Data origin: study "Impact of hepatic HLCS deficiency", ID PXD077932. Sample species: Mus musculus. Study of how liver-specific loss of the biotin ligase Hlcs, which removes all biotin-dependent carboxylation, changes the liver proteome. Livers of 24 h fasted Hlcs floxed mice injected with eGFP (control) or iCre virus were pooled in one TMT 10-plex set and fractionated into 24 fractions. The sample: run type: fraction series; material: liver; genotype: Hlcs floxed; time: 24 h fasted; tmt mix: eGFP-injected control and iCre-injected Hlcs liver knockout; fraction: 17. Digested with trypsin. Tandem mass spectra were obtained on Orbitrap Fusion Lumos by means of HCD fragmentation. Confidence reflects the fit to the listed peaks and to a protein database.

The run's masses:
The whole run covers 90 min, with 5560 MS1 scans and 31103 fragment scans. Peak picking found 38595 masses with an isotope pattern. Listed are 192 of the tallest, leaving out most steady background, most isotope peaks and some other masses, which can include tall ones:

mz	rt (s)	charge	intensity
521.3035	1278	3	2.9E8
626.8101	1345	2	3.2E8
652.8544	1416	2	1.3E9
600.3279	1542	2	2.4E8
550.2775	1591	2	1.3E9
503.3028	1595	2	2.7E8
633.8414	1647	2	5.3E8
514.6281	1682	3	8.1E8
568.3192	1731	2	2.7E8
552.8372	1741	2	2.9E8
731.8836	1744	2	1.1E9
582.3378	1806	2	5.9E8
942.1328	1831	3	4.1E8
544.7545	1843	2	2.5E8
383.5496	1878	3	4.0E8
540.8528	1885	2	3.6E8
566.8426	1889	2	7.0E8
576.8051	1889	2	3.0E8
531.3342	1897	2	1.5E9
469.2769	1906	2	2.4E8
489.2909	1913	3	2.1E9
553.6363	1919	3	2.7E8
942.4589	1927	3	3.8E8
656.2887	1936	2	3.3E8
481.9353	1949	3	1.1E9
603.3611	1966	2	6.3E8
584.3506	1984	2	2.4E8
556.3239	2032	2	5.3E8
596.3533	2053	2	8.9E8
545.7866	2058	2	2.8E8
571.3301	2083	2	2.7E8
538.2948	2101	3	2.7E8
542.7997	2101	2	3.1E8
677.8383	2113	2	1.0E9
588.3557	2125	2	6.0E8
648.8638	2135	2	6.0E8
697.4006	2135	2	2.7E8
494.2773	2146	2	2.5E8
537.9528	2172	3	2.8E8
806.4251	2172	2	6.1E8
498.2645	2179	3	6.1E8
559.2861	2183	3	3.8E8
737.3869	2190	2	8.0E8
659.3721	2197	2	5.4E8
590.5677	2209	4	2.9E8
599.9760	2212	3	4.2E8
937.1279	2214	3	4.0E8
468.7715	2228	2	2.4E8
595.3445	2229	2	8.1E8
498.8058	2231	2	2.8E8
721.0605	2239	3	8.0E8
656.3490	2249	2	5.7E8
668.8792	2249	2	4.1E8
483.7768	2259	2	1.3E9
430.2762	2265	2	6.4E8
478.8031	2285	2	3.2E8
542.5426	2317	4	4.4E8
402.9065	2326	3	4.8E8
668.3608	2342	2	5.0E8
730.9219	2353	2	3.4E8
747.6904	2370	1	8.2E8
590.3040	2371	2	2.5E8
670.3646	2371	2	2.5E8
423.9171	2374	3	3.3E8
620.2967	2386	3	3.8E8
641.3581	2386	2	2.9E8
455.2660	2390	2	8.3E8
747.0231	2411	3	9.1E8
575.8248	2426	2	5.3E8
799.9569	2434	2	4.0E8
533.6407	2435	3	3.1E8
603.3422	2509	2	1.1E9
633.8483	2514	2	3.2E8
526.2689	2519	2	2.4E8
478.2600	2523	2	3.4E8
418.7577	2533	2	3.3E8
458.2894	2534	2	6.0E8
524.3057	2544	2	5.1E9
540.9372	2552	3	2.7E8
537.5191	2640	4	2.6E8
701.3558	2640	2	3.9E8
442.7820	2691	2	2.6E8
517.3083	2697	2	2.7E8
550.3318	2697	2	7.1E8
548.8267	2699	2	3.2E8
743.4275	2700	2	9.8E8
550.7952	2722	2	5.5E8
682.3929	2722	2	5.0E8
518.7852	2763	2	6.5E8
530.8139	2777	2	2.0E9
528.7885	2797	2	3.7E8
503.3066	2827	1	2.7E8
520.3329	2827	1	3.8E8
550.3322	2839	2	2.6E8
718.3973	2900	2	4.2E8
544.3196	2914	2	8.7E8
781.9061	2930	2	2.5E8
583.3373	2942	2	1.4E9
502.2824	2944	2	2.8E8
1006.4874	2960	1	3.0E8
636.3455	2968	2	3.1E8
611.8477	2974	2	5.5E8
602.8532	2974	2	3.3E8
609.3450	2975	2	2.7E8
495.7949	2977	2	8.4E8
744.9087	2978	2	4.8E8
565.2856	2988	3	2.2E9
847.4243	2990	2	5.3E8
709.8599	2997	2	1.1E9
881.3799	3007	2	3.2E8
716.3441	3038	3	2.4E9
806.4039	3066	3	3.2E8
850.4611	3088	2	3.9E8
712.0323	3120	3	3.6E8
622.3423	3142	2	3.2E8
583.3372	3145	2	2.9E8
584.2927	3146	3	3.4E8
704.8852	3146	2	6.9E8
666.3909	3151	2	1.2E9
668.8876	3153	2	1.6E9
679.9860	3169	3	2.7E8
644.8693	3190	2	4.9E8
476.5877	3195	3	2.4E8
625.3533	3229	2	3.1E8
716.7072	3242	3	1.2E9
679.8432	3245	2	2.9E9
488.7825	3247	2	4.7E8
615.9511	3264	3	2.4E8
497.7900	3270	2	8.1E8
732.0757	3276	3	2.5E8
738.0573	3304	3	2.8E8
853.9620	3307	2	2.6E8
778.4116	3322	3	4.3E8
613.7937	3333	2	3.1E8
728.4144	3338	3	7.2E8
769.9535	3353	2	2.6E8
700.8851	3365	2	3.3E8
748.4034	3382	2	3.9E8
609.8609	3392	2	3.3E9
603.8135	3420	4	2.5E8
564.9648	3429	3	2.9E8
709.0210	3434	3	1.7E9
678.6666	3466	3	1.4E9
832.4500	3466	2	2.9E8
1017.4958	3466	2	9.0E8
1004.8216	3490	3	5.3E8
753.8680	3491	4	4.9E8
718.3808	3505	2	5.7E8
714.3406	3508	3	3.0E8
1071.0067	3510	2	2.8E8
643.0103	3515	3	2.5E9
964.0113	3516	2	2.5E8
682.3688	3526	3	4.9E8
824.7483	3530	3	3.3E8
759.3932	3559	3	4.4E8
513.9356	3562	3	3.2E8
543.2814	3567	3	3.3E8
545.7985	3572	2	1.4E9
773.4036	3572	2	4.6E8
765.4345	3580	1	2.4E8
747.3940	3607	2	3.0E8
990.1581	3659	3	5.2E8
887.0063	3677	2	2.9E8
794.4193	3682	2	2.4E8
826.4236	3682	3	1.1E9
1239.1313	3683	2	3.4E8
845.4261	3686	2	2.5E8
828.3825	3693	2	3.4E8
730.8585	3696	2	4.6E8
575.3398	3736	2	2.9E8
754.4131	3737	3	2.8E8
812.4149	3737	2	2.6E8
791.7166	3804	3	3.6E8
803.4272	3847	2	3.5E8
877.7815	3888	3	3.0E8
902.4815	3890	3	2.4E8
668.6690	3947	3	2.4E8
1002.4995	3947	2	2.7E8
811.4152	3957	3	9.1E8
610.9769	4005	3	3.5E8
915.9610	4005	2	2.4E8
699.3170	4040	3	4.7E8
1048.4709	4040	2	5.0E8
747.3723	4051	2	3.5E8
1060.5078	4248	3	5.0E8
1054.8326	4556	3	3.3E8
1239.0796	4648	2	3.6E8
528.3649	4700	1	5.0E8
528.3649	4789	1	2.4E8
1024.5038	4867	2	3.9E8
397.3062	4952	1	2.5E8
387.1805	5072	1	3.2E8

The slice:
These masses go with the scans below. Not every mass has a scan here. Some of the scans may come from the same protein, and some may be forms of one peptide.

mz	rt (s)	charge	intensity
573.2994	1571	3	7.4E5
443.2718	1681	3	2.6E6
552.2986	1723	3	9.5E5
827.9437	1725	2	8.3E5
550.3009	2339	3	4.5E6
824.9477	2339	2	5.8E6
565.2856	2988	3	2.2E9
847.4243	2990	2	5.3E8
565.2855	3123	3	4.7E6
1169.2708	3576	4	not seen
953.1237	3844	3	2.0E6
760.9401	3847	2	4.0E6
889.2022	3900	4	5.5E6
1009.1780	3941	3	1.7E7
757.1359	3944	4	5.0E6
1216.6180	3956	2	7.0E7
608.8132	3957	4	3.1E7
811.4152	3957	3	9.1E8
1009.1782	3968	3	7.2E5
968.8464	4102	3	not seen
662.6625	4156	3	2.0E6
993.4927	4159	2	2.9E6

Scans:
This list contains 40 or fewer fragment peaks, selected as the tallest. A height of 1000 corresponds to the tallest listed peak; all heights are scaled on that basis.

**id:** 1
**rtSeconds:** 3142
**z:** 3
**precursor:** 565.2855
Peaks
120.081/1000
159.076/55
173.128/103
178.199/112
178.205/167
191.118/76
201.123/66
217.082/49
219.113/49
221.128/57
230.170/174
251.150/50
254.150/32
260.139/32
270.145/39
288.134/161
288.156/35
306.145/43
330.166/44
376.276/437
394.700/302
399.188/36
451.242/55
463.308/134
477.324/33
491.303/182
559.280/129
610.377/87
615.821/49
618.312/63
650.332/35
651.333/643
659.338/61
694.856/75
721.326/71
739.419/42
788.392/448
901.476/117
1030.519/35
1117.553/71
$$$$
Putative peptide: GTFASLSELHC[+57.0215]DK[+229.1629]
Reliability: 99%
Other possibilities: none found
Annotation: [(376.276, "y(1)+"), (491.303, "y(2)+"), (651.333, "y(3)+"), (788.392, "y(4)+"), (394.700, "y(4)++"), (901.476, "y(5)+"), (451.242, "y(5)++"), (1030.519, "y(6)+"), (1117.553, "y(7)+"), (559.280, "y(7)++"), (615.821, "y(8)++"), (659.338, "y(9)++"), (694.856, "y(10)++"), (159.076, "b(2)+"), (306.145, "b(3)+"), (650.332, "y(9)-H2O++"), (288.134, "b(3)-H2O+"), (173.128, "internal SL-CO"), (191.118, "internal FA-CO"), (201.123, "internal SL"), (217.082, "internal SE"), (219.113, "internal FA"), (251.150, "internal LH"), (270.145, "internal SLS-H2O"), (288.156, "internal SLS"), (330.166, "internal LSE"), (120.081, "immonium F"), (230.170, "intact tag")]

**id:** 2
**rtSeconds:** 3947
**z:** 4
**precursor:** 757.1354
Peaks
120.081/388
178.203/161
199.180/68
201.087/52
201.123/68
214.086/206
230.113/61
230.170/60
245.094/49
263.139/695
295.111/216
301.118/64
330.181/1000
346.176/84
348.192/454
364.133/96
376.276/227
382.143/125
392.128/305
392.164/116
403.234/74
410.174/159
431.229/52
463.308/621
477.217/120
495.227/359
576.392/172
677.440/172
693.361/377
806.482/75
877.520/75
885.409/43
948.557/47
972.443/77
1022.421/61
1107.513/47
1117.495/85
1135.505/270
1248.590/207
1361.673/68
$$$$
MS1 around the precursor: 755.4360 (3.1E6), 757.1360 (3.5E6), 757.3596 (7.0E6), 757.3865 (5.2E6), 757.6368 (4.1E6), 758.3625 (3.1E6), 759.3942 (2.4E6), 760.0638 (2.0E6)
Putative peptide: LLQDYHDSYLLSETQAEAAAETLSK[+229.1629]
Reliability: 99%
Other possibilities: none found
Annotation: [(376.276, "y(1)+"), (463.308, "y(2)+"), (576.392, "y(3)+"), (677.440, "y(4)+"), (806.482, "y(5)+"), (877.520, "y(6)+"), (948.557, "y(7)+"), (885.409, "b(7)+"), (972.443, "b(8)+"), (1135.505, "b(9)+"), (1248.590, "b(10)+"), (1361.673, "b(11)+"), (1117.495, "b(9)-H2O+"), (199.180, "a(2)+"), (1107.513, "a(9)+"), (230.170, "intact tag")]

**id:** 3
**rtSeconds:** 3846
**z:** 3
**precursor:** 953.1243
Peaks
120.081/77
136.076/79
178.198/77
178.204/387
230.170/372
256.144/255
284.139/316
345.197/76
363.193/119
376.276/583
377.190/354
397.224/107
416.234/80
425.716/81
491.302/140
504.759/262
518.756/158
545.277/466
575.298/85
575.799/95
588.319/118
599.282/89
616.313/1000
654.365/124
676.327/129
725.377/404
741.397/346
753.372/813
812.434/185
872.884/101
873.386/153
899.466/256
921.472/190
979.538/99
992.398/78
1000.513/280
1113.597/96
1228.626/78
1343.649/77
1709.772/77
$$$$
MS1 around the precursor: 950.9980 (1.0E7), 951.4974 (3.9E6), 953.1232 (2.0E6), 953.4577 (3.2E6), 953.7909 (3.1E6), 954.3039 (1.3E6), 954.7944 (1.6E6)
Putative peptide: [+229.1629]-DAEAHPWLSDYDDLTSASYDK[+229.1629]
Reliability: 99%
Other possibilities: none found
Annotation: [(376.276, "y(1)+"), (491.302, "y(2)+"), (654.365, "y(3)+"), (741.397, "y(4)+"), (812.434, "y(5)+"), (899.466, "y(6)+"), (1000.513, "y(7)+"), (1113.597, "y(8)+"), (1228.626, "y(9)+"), (1343.649, "y(10)+"), (345.197, "b(1)+"), (416.234, "b(2)+"), (545.277, "b(3)+"), (616.313, "b(4)+"), (753.372, "b(5)+"), (377.190, "b(5)++"), (425.716, "b(6)++"), (518.756, "b(7)++"), (575.298, "b(8)++"), (676.327, "b(10)++"), (872.884, "b(13)++"), (588.319, "a(4)+"), (725.377, "a(5)+"), (256.144, "internal PW-CO"), (284.139, "internal PW"), (397.224, "internal PWL"), (599.282, "internal PWLSD"), (136.076, "immonium Y"), (230.170, "intact tag"), (575.799, "b(8)++ isotope"), (873.386, "b(13)++ isotope")]

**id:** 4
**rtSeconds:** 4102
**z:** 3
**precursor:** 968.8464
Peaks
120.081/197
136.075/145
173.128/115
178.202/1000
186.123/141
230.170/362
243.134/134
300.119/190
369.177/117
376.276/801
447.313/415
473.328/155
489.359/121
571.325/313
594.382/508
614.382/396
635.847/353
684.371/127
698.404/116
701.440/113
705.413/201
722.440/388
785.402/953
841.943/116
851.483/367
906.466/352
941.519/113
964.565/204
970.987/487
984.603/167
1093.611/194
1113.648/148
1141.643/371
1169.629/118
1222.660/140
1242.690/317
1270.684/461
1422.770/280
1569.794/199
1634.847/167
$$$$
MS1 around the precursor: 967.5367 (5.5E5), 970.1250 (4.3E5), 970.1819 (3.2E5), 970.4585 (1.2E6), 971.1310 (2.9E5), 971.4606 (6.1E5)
Putative peptide: [+229.1629]-RIDTPSLEEPSDLEELEQFAK[+229.1629]
Reliability: 99%
Other possibilities: none found
Annotation: [(376.276, "y(1)+"), (447.313, "y(2)+"), (594.382, "y(3)+"), (722.440, "y(4)+"), (851.483, "y(5)+"), (964.565, "y(6)+"), (1093.611, "y(7)+"), (1222.660, "y(8)+"), (1634.847, "y(12)+"), (614.382, "b(3)+"), (1141.643, "b(8)+"), (571.325, "b(8)++"), (1270.684, "b(9)+"), (635.847, "b(9)++"), (684.371, "b(10)++"), (1569.794, "b(12)+"), (785.402, "b(12)++"), (841.943, "b(13)++"), (906.466, "b(14)++"), (970.987, "b(15)++"), (705.413, "y(4)-NH3+"), (698.404, "b(4)-NH3+"), (1113.648, "a(8)+"), (1242.690, "a(9)+"), (243.134, "internal LE"), (300.119, "internal PSD"), (120.081, "immonium F"), (230.170, "intact tag")]

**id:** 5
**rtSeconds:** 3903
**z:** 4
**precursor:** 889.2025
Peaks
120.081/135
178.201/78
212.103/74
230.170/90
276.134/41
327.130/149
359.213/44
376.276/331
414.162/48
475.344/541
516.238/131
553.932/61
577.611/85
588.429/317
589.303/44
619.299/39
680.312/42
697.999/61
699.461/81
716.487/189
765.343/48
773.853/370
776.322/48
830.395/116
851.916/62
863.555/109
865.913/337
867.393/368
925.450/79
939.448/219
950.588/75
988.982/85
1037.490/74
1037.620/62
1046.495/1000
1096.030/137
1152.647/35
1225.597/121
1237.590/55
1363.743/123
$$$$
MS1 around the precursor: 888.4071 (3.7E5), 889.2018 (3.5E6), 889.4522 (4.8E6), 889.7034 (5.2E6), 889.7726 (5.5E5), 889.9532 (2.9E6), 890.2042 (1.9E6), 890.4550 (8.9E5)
Putative peptide: [+229.1629]-ETEYDVRDHGDLAFVDVPNDSSFQIVK[+229.1629]
Reliability: 99%
Other possibilities: none found
Annotation: [(376.276, "y(1)+"), (475.344, "y(2)+"), (588.429, "y(3)+"), (716.487, "y(4)+"), (863.555, "y(5)+"), (950.588, "y(6)+"), (1037.620, "y(7)+"), (1152.647, "y(8)+"), (1363.743, "y(10)+"), (359.213, "b(1)+"), (589.303, "b(3)+"), (867.393, "b(5)+"), (1237.590, "b(8)+"), (619.299, "b(8)++"), (773.853, "b(11)++"), (516.238, "b(11)+++"), (830.395, "b(12)++"), (553.932, "b(12)+++"), (865.913, "b(13)++"), (577.611, "b(13)+++"), (939.448, "b(14)++"), (988.982, "b(15)++"), (1046.495, "b(16)++"), (697.999, "b(16)+++"), (1096.030, "b(17)++"), (699.461, "y(4)-NH3+"), (765.343, "b(11)-NH3++"), (1037.490, "b(16)-H2O++"), (212.103, "internal PN"), (276.134, "internal FQ"), (327.130, "internal PND"), (414.162, "internal PNDS"), (120.081, "immonium F"), (230.170, "intact tag")]

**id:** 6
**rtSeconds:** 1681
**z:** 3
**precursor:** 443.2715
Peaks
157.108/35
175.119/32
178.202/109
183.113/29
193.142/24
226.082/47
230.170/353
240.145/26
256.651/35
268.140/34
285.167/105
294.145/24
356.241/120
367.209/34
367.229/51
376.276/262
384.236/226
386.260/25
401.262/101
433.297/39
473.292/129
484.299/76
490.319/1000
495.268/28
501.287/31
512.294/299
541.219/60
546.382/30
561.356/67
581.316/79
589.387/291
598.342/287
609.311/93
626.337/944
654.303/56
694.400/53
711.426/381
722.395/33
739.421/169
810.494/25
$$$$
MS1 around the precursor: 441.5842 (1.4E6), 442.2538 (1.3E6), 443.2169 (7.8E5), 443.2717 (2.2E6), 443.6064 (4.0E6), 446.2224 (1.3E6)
Putative peptide: RQVQNLVNK[+229.1629]
Reliability: 99%
Other possibilities: none found
Annotation: [(376.276, "y(1)+"), (490.319, "y(2)+"), (589.387, "y(3)+"), (285.167, "b(2)+"), (384.236, "b(3)+"), (512.294, "b(4)+"), (256.651, "b(4)++"), (626.337, "b(5)+"), (739.421, "b(6)+"), (473.292, "y(2)-NH3+"), (268.140, "b(2)-NH3+"), (367.209, "b(3)-NH3+"), (495.268, "b(4)-NH3+"), (609.311, "b(5)-NH3+"), (722.395, "b(6)-NH3+"), (356.241, "a(3)+"), (484.299, "a(4)+"), (598.342, "a(5)+"), (711.426, "a(6)+"), (230.170, "intact tag")]

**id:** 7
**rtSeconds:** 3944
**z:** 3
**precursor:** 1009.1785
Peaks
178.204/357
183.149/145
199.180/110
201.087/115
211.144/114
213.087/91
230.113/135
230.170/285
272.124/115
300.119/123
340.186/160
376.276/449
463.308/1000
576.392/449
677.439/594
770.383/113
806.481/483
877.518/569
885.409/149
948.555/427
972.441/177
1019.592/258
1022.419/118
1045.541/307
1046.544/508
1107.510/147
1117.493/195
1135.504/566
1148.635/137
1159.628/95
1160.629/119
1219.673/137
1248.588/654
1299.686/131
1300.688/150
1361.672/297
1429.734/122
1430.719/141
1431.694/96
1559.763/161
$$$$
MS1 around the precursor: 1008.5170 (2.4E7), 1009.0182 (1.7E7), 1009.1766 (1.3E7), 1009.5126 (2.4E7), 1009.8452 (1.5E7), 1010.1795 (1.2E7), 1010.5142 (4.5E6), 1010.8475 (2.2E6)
Same neutral mass as scan 2, at another charge and at about the same time. Shared peaks include scan 2's b(11)+, y(1)+, y(2)+, y(3)+, y(4)+, y(5)+, y(6)+ and y(7)+.
Putative peptide: LLQDYHDSYLLSETQAEAAAETLSK[+229.1629]
Reliability: 99%
Other possibilities: none found
Annotation: [(376.276, "y(1)+"), (463.308, "y(2)+"), (576.392, "y(3)+"), (677.439, "y(4)+"), (806.481, "y(5)+"), (877.518, "y(6)+"), (948.555, "y(7)+"), (1019.592, "y(8)+"), (1148.635, "y(9)+"), (1219.673, "y(10)+"), (770.383, "b(6)+"), (885.409, "b(7)+"), (972.441, "b(8)+"), (1135.504, "b(9)+"), (1248.588, "b(10)+"), (1361.672, "b(11)+"), (1117.493, "b(9)-H2O+"), (199.180, "a(2)+"), (1107.510, "a(9)+"), (201.087, "internal AE"), (230.113, "internal TQ"), (272.124, "internal AEA"), (230.170, "intact tag")]

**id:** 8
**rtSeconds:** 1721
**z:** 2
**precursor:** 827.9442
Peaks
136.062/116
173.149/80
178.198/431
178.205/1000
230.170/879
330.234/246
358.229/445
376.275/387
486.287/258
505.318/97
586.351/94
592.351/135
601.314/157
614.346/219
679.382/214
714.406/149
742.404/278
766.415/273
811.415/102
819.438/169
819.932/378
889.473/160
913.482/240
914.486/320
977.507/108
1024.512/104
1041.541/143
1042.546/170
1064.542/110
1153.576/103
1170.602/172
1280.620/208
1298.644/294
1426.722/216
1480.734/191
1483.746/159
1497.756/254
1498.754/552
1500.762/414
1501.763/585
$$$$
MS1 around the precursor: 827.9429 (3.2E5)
Putative peptide: [+229.1629]-QQQQFSSSEK[+229.1629]
Reliability: 99%
Other possibilities: none found
Annotation: [(376.275, "y(1)+"), (505.318, "y(2)+"), (592.351, "y(3)+"), (679.382, "y(4)+"), (766.415, "y(5)+"), (913.482, "y(6)+"), (1041.541, "y(7)+"), (358.229, "b(1)+"), (486.287, "b(2)+"), (614.346, "b(3)+"), (742.404, "b(4)+"), (889.473, "b(5)+"), (1024.512, "y(7)-NH3+"), (1280.620, "y(9)-NH3+"), (330.234, "a(1)+"), (586.351, "a(3)+"), (714.406, "a(4)+"), (819.438, "prec-NH3++"), (230.170, "intact tag"), (1042.546, "y(7)+ isotope")]

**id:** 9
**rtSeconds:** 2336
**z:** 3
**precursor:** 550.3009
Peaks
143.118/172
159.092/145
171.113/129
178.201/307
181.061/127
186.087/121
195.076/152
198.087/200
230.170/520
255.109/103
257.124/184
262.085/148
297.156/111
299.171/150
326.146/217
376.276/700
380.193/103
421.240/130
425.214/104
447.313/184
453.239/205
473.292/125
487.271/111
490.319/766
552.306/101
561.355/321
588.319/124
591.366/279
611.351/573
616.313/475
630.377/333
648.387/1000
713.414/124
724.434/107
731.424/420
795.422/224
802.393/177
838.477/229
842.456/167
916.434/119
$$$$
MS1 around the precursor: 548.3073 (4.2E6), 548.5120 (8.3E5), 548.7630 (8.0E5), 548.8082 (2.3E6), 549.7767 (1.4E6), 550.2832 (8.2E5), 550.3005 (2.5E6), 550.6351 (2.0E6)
Putative peptide: AGQSVIGLQM[+15.9949]GTNK[+229.1629]
Reliability: 90%
Other possibilities: none found
Annotation: [(376.276, "y(1)+"), (490.319, "y(2)+"), (591.366, "y(3)+"), (648.387, "y(4)+"), (795.422, "y(5)+"), (257.124, "b(3)+"), (473.292, "y(2)-NH3+"), (630.377, "y(4)-H2O+"), (731.424, "y(5)-CH4SO+"), (453.239, "y(6)-H2O++"), (326.146, "b(4)-H2O+"), (425.214, "b(5)-H2O+"), (143.118, "internal IG-CO"), (171.113, "internal IG"), (186.087, "internal GQ"), (299.171, "internal GLQ"), (230.170, "intact tag")]

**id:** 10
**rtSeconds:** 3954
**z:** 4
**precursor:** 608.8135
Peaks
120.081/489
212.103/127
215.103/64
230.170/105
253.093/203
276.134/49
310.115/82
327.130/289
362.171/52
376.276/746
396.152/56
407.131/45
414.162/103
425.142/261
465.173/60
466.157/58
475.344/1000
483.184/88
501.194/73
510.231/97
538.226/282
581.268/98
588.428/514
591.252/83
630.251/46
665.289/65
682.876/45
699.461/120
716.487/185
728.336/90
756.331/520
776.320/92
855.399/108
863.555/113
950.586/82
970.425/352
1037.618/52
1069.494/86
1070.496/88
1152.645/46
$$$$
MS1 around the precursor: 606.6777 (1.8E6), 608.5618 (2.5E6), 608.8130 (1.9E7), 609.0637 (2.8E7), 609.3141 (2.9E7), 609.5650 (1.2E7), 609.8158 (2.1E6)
Compared with scan 5, this peptide measures about 1121.56 Da lighter. Recurring here: that scan's y(1)+, y(2)+, y(3)+, y(4)+, y(5)+, y(6)+, y(7)+ and y(8)+.
Putative peptide: DHGDLAFVDVPNDSSFQIVK[+229.1629]
Reliability: 99%
Other possibilities: none found
Annotation: [(376.276, "y(1)+"), (475.344, "y(2)+"), (588.428, "y(3)+"), (716.487, "y(4)+"), (863.555, "y(5)+"), (950.586, "y(6)+"), (1037.618, "y(7)+"), (1152.645, "y(8)+"), (253.093, "b(2)+"), (310.115, "b(3)+"), (425.142, "b(4)+"), (538.226, "b(5)+"), (756.331, "b(7)+"), (855.399, "b(8)+"), (970.425, "b(9)+"), (1069.494, "b(10)+"), (699.461, "y(4)-NH3+"), (407.131, "b(4)-H2O+"), (591.252, "b(6)-H2O+"), (510.231, "a(5)+"), (728.336, "a(7)+"), (212.103, "internal PN"), (215.103, "internal VD"), (276.134, "internal FQ"), (327.130, "internal PND"), (362.171, "internal FVD"), (414.162, "internal PNDS"), (501.194, "internal PNDSS"), (120.081, "immonium F"), (230.170, "intact tag"), (1070.496, "b(10)+ isotope")]

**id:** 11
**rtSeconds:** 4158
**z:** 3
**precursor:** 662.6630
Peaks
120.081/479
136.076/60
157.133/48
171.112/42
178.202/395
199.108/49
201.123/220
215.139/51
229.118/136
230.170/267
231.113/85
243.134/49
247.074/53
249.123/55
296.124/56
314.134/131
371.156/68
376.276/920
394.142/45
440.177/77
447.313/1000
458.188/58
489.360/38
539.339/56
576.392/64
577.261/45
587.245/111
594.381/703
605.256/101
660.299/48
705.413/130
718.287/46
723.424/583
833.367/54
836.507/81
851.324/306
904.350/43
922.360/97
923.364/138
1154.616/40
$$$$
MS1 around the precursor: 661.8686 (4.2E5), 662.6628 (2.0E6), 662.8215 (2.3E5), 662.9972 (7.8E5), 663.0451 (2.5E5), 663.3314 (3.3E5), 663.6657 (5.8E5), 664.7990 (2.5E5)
Putative peptide: VEPTDGSFMDAIEFAK[+229.1629]
Reliability: 90%
Other possibilities: none found
Annotation: [(376.276, "y(1)+"), (447.313, "y(2)+"), (594.381, "y(3)+"), (723.424, "y(4)+"), (836.507, "y(5)+"), (229.118, "b(2)+"), (833.367, "b(8)+"), (705.413, "y(4)-H2O+"), (201.123, "a(2)+"), (171.112, "internal PT-CO"), (199.108, "internal PT"), (215.139, "internal IE-CO"), (243.134, "internal IE"), (247.074, "internal MD"), (296.124, "internal PTD-H2O"), (314.134, "internal PTD"), (371.156, "internal PTDG"), (394.142, "internal FMD"), (458.188, "internal PTDGS"), (605.256, "internal PTDGSF"), (120.081, "immonium F"), (230.170, "intact tag")]

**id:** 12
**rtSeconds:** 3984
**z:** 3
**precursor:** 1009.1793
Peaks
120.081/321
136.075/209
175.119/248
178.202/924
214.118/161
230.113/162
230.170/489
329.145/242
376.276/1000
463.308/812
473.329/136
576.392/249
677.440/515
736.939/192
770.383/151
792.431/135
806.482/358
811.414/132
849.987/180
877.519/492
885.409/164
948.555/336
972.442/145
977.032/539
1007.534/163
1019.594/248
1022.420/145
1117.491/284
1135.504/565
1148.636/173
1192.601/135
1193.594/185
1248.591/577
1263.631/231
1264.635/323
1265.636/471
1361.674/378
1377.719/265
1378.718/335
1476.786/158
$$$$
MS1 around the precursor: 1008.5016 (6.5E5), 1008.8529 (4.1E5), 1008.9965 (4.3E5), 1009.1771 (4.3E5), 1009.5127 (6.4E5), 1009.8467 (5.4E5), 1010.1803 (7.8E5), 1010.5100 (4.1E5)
Same precursor as scan 7. Recurring here: that scan's y(2)+, y(3)+, y(4)+, y(5)+, y(6)+, y(7)+, y(8)+ and y(9)+.
Putative peptide: LLQDYHDSYLLSETQAEAAAETLSK[+229.1629]
Reliability: 99%
Other possibilities: none found
Annotation: [(376.276, "y(1)+"), (463.308, "y(2)+"), (576.392, "y(3)+"), (677.440, "y(4)+"), (806.482, "y(5)+"), (877.519, "y(6)+"), (948.555, "y(7)+"), (1019.594, "y(8)+"), (1148.636, "y(9)+"), (770.383, "b(6)+"), (885.409, "b(7)+"), (972.442, "b(8)+"), (1135.504, "b(9)+"), (1248.591, "b(10)+"), (1361.674, "b(11)+"), (1117.491, "b(9)-H2O+"), (214.118, "internal AAA"), (230.113, "internal TQ"), (329.145, "internal QAE"), (136.075, "immonium Y"), (230.170, "intact tag")]

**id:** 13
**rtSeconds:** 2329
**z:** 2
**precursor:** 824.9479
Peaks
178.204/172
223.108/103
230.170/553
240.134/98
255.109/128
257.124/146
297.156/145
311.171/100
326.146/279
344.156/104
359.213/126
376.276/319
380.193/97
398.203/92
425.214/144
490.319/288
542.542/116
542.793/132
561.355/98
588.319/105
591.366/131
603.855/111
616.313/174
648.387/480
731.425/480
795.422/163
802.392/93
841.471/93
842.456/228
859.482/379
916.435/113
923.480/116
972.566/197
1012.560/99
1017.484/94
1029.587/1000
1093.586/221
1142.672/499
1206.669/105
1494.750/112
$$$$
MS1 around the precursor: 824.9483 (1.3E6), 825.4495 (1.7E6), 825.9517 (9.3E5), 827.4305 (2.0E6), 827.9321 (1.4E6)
The same neutral mass as scan 9, in a different charge state and at about the same time. Shared peaks include scan 9's b(3)+, y(1)+, y(2)+, y(3)+, y(4)+ and y(5)+.
Putative peptide: AGQSVIGLQM[+15.9949]GTNK[+229.1629]
Reliability: 99%
Other possibilities: none found
Annotation: [(376.276, "y(1)+"), (490.319, "y(2)+"), (591.366, "y(3)+"), (648.387, "y(4)+"), (795.422, "y(5)+"), (923.480, "y(6)+"), (1093.586, "y(8)+"), (1206.669, "y(9)+"), (257.124, "b(3)+"), (344.156, "b(4)+"), (731.425, "y(5)-CH4SO+"), (859.482, "y(6)-CH4SO+"), (972.566, "y(7)-CH4SO+"), (1029.587, "y(8)-CH4SO+"), (1142.672, "y(9)-CH4SO+"), (326.146, "b(4)-H2O+"), (425.214, "b(5)-H2O+"), (230.170, "intact tag")]

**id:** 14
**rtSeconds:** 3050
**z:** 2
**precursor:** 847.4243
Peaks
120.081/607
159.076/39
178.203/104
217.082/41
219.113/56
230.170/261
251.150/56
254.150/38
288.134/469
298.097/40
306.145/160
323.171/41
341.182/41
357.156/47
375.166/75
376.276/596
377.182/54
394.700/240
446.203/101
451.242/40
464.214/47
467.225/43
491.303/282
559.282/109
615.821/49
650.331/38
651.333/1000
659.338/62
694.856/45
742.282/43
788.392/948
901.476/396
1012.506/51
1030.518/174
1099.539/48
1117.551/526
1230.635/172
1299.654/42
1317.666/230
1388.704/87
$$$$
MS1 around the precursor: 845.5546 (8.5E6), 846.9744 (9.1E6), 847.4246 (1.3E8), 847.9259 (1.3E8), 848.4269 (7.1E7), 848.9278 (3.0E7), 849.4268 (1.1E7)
Same neutral mass as scan 1, at another charge, but 2 min earlier. Shared peaks include that scan's y(4)+, y(5)+, y(6)+, y(7)+, y(7)++, y(8)++, y(9)++ and y(10)++.
Putative peptide: GTFASLSELHC[+57.0215]DK[+229.1629]
Reliability: 99%
Other possibilities: none found
Annotation: [(376.276, "y(1)+"), (491.303, "y(2)+"), (651.333, "y(3)+"), (788.392, "y(4)+"), (901.476, "y(5)+"), (1030.518, "y(6)+"), (1117.551, "y(7)+"), (559.282, "y(7)++"), (1230.635, "y(8)+"), (615.821, "y(8)++"), (1317.666, "y(9)+"), (659.338, "y(9)++"), (1388.704, "y(10)+"), (694.856, "y(10)++"), (159.076, "b(2)+"), (306.145, "b(3)+"), (377.182, "b(4)+"), (464.214, "b(5)+"), (1012.506, "y(6)-H2O+"), (1099.539, "y(7)-H2O+"), (1299.654, "y(9)-H2O+"), (650.331, "y(9)-H2O++"), (288.134, "b(3)-H2O+"), (446.203, "b(5)-H2O+"), (217.082, "internal SE"), (219.113, "internal FA"), (251.150, "internal LH"), (298.097, "internal HC[+57.0215]"), (467.225, "internal SELH"), (120.081, "immonium F"), (230.170, "intact tag")]

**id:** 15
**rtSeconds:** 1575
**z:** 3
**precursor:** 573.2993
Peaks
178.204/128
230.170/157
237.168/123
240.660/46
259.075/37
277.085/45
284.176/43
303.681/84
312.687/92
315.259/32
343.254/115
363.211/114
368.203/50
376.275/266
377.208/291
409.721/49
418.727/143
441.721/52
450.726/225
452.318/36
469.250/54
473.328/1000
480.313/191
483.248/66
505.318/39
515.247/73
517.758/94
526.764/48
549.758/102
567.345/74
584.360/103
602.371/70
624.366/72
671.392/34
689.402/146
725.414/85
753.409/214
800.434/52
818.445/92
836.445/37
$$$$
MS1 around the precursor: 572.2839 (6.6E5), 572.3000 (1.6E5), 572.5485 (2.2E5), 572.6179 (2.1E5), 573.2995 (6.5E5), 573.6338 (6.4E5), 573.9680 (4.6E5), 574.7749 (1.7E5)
Putative peptide: [+229.1629]-LHSGEM[+15.9949]ESEPK[+229.1629]
Reliability: 99%
Other possibilities: none found
Annotation: [(376.275, "y(1)+"), (473.328, "y(2)+"), (237.168, "y(2)++"), (602.371, "y(3)+"), (689.402, "y(4)+"), (818.445, "y(5)+"), (483.248, "y(6)++"), (343.254, "b(1)+"), (480.313, "b(2)+"), (240.660, "b(2)++"), (567.345, "b(3)+"), (284.176, "b(3)++"), (624.366, "b(4)+"), (312.687, "b(4)++"), (753.409, "b(5)+"), (377.208, "b(5)++"), (450.726, "b(6)++"), (515.247, "b(7)++"), (584.360, "y(3)-H2O+"), (671.392, "y(4)-H2O+"), (800.434, "y(5)-H2O+"), (303.681, "b(4)-H2O++"), (368.203, "b(5)-H2O++"), (836.445, "b(6)-CH4SO+"), (441.721, "b(6)-H2O++"), (549.758, "b(8)-H2O++"), (315.259, "a(1)+"), (452.318, "a(2)+"), (725.414, "a(5)+"), (259.075, "internal EM[+15.9949]-H2O"), (277.085, "internal EM[+15.9949]"), (230.170, "intact tag")]

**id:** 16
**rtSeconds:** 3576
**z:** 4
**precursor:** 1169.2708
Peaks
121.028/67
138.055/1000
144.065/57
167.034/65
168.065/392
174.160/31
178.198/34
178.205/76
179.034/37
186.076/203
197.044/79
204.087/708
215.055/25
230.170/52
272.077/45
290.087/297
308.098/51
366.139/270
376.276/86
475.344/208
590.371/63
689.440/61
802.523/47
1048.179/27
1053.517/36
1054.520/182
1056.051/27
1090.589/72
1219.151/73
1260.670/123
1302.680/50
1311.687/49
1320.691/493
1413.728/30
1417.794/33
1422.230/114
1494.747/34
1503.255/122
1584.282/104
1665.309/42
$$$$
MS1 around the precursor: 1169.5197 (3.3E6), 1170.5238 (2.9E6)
Putative peptide: none found

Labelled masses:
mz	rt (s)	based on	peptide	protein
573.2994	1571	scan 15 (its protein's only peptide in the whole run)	[+229.1629]-LHSGEM[+15.9949]ESEPK[+229.1629]	Vcam1 (rests on one peptide)
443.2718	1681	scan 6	RQVQNLVNK[+229.1629]	Dsp
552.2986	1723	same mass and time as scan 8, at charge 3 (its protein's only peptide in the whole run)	[+229.1629]-QQQQFSSSEK[+229.1629]	Tmem38b (rests on one peptide)
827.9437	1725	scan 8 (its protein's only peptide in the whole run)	[+229.1629]-QQQQFSSSEK[+229.1629]	Tmem38b (rests on one peptide)
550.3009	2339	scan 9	AGQSVIGLQM[+15.9949]GTNK[+229.1629]	Cnn3
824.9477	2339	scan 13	AGQSVIGLQM[+15.9949]GTNK[+229.1629]	Cnn3
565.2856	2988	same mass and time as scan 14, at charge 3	GTFASLSELHC[+57.0215]DK[+229.1629]	Hbb-b1 (or a close relative)
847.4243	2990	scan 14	GTFASLSELHC[+57.0215]DK[+229.1629]	Hbb-b1 (or a close relative)
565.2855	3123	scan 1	GTFASLSELHC[+57.0215]DK[+229.1629]	Hbb-b1 (or a close relative)
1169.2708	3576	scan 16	not assigned	-
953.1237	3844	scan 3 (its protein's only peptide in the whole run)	[+229.1629]-DAEAHPWLSDYDDLTSASYDK[+229.1629]	Pex5 (rests on one peptide)
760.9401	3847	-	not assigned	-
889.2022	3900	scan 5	[+229.1629]-ETEYDVRDHGDLAFVDVPNDSSFQIVK[+229.1629]	Arg1
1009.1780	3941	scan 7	LLQDYHDSYLLSETQAEAAAETLSK[+229.1629]	Gls2
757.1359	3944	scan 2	LLQDYHDSYLLSETQAEAAAETLSK[+229.1629]	Gls2
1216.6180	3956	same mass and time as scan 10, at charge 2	DHGDLAFVDVPNDSSFQIVK[+229.1629]	Arg1
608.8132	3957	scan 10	DHGDLAFVDVPNDSSFQIVK[+229.1629]	Arg1
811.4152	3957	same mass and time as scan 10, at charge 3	DHGDLAFVDVPNDSSFQIVK[+229.1629]	Arg1
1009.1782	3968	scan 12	LLQDYHDSYLLSETQAEAAAETLSK[+229.1629]	Gls2
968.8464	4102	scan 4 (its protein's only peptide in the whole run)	[+229.1629]-RIDTPSLEEPSDLEELEQFAK[+229.1629]	Pou2f1 (rests on one peptide)
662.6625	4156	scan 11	VEPTDGSFMDAIEFAK[+229.1629]	Adhfe1
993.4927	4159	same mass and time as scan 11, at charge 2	VEPTDGSFMDAIEFAK[+229.1629]	Adhfe1

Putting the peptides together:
- Scans 5 and 10: 2 peptides of Arginase-1 (Arg1, Q61176). These scans cover residues 42-68 of its 323 residues.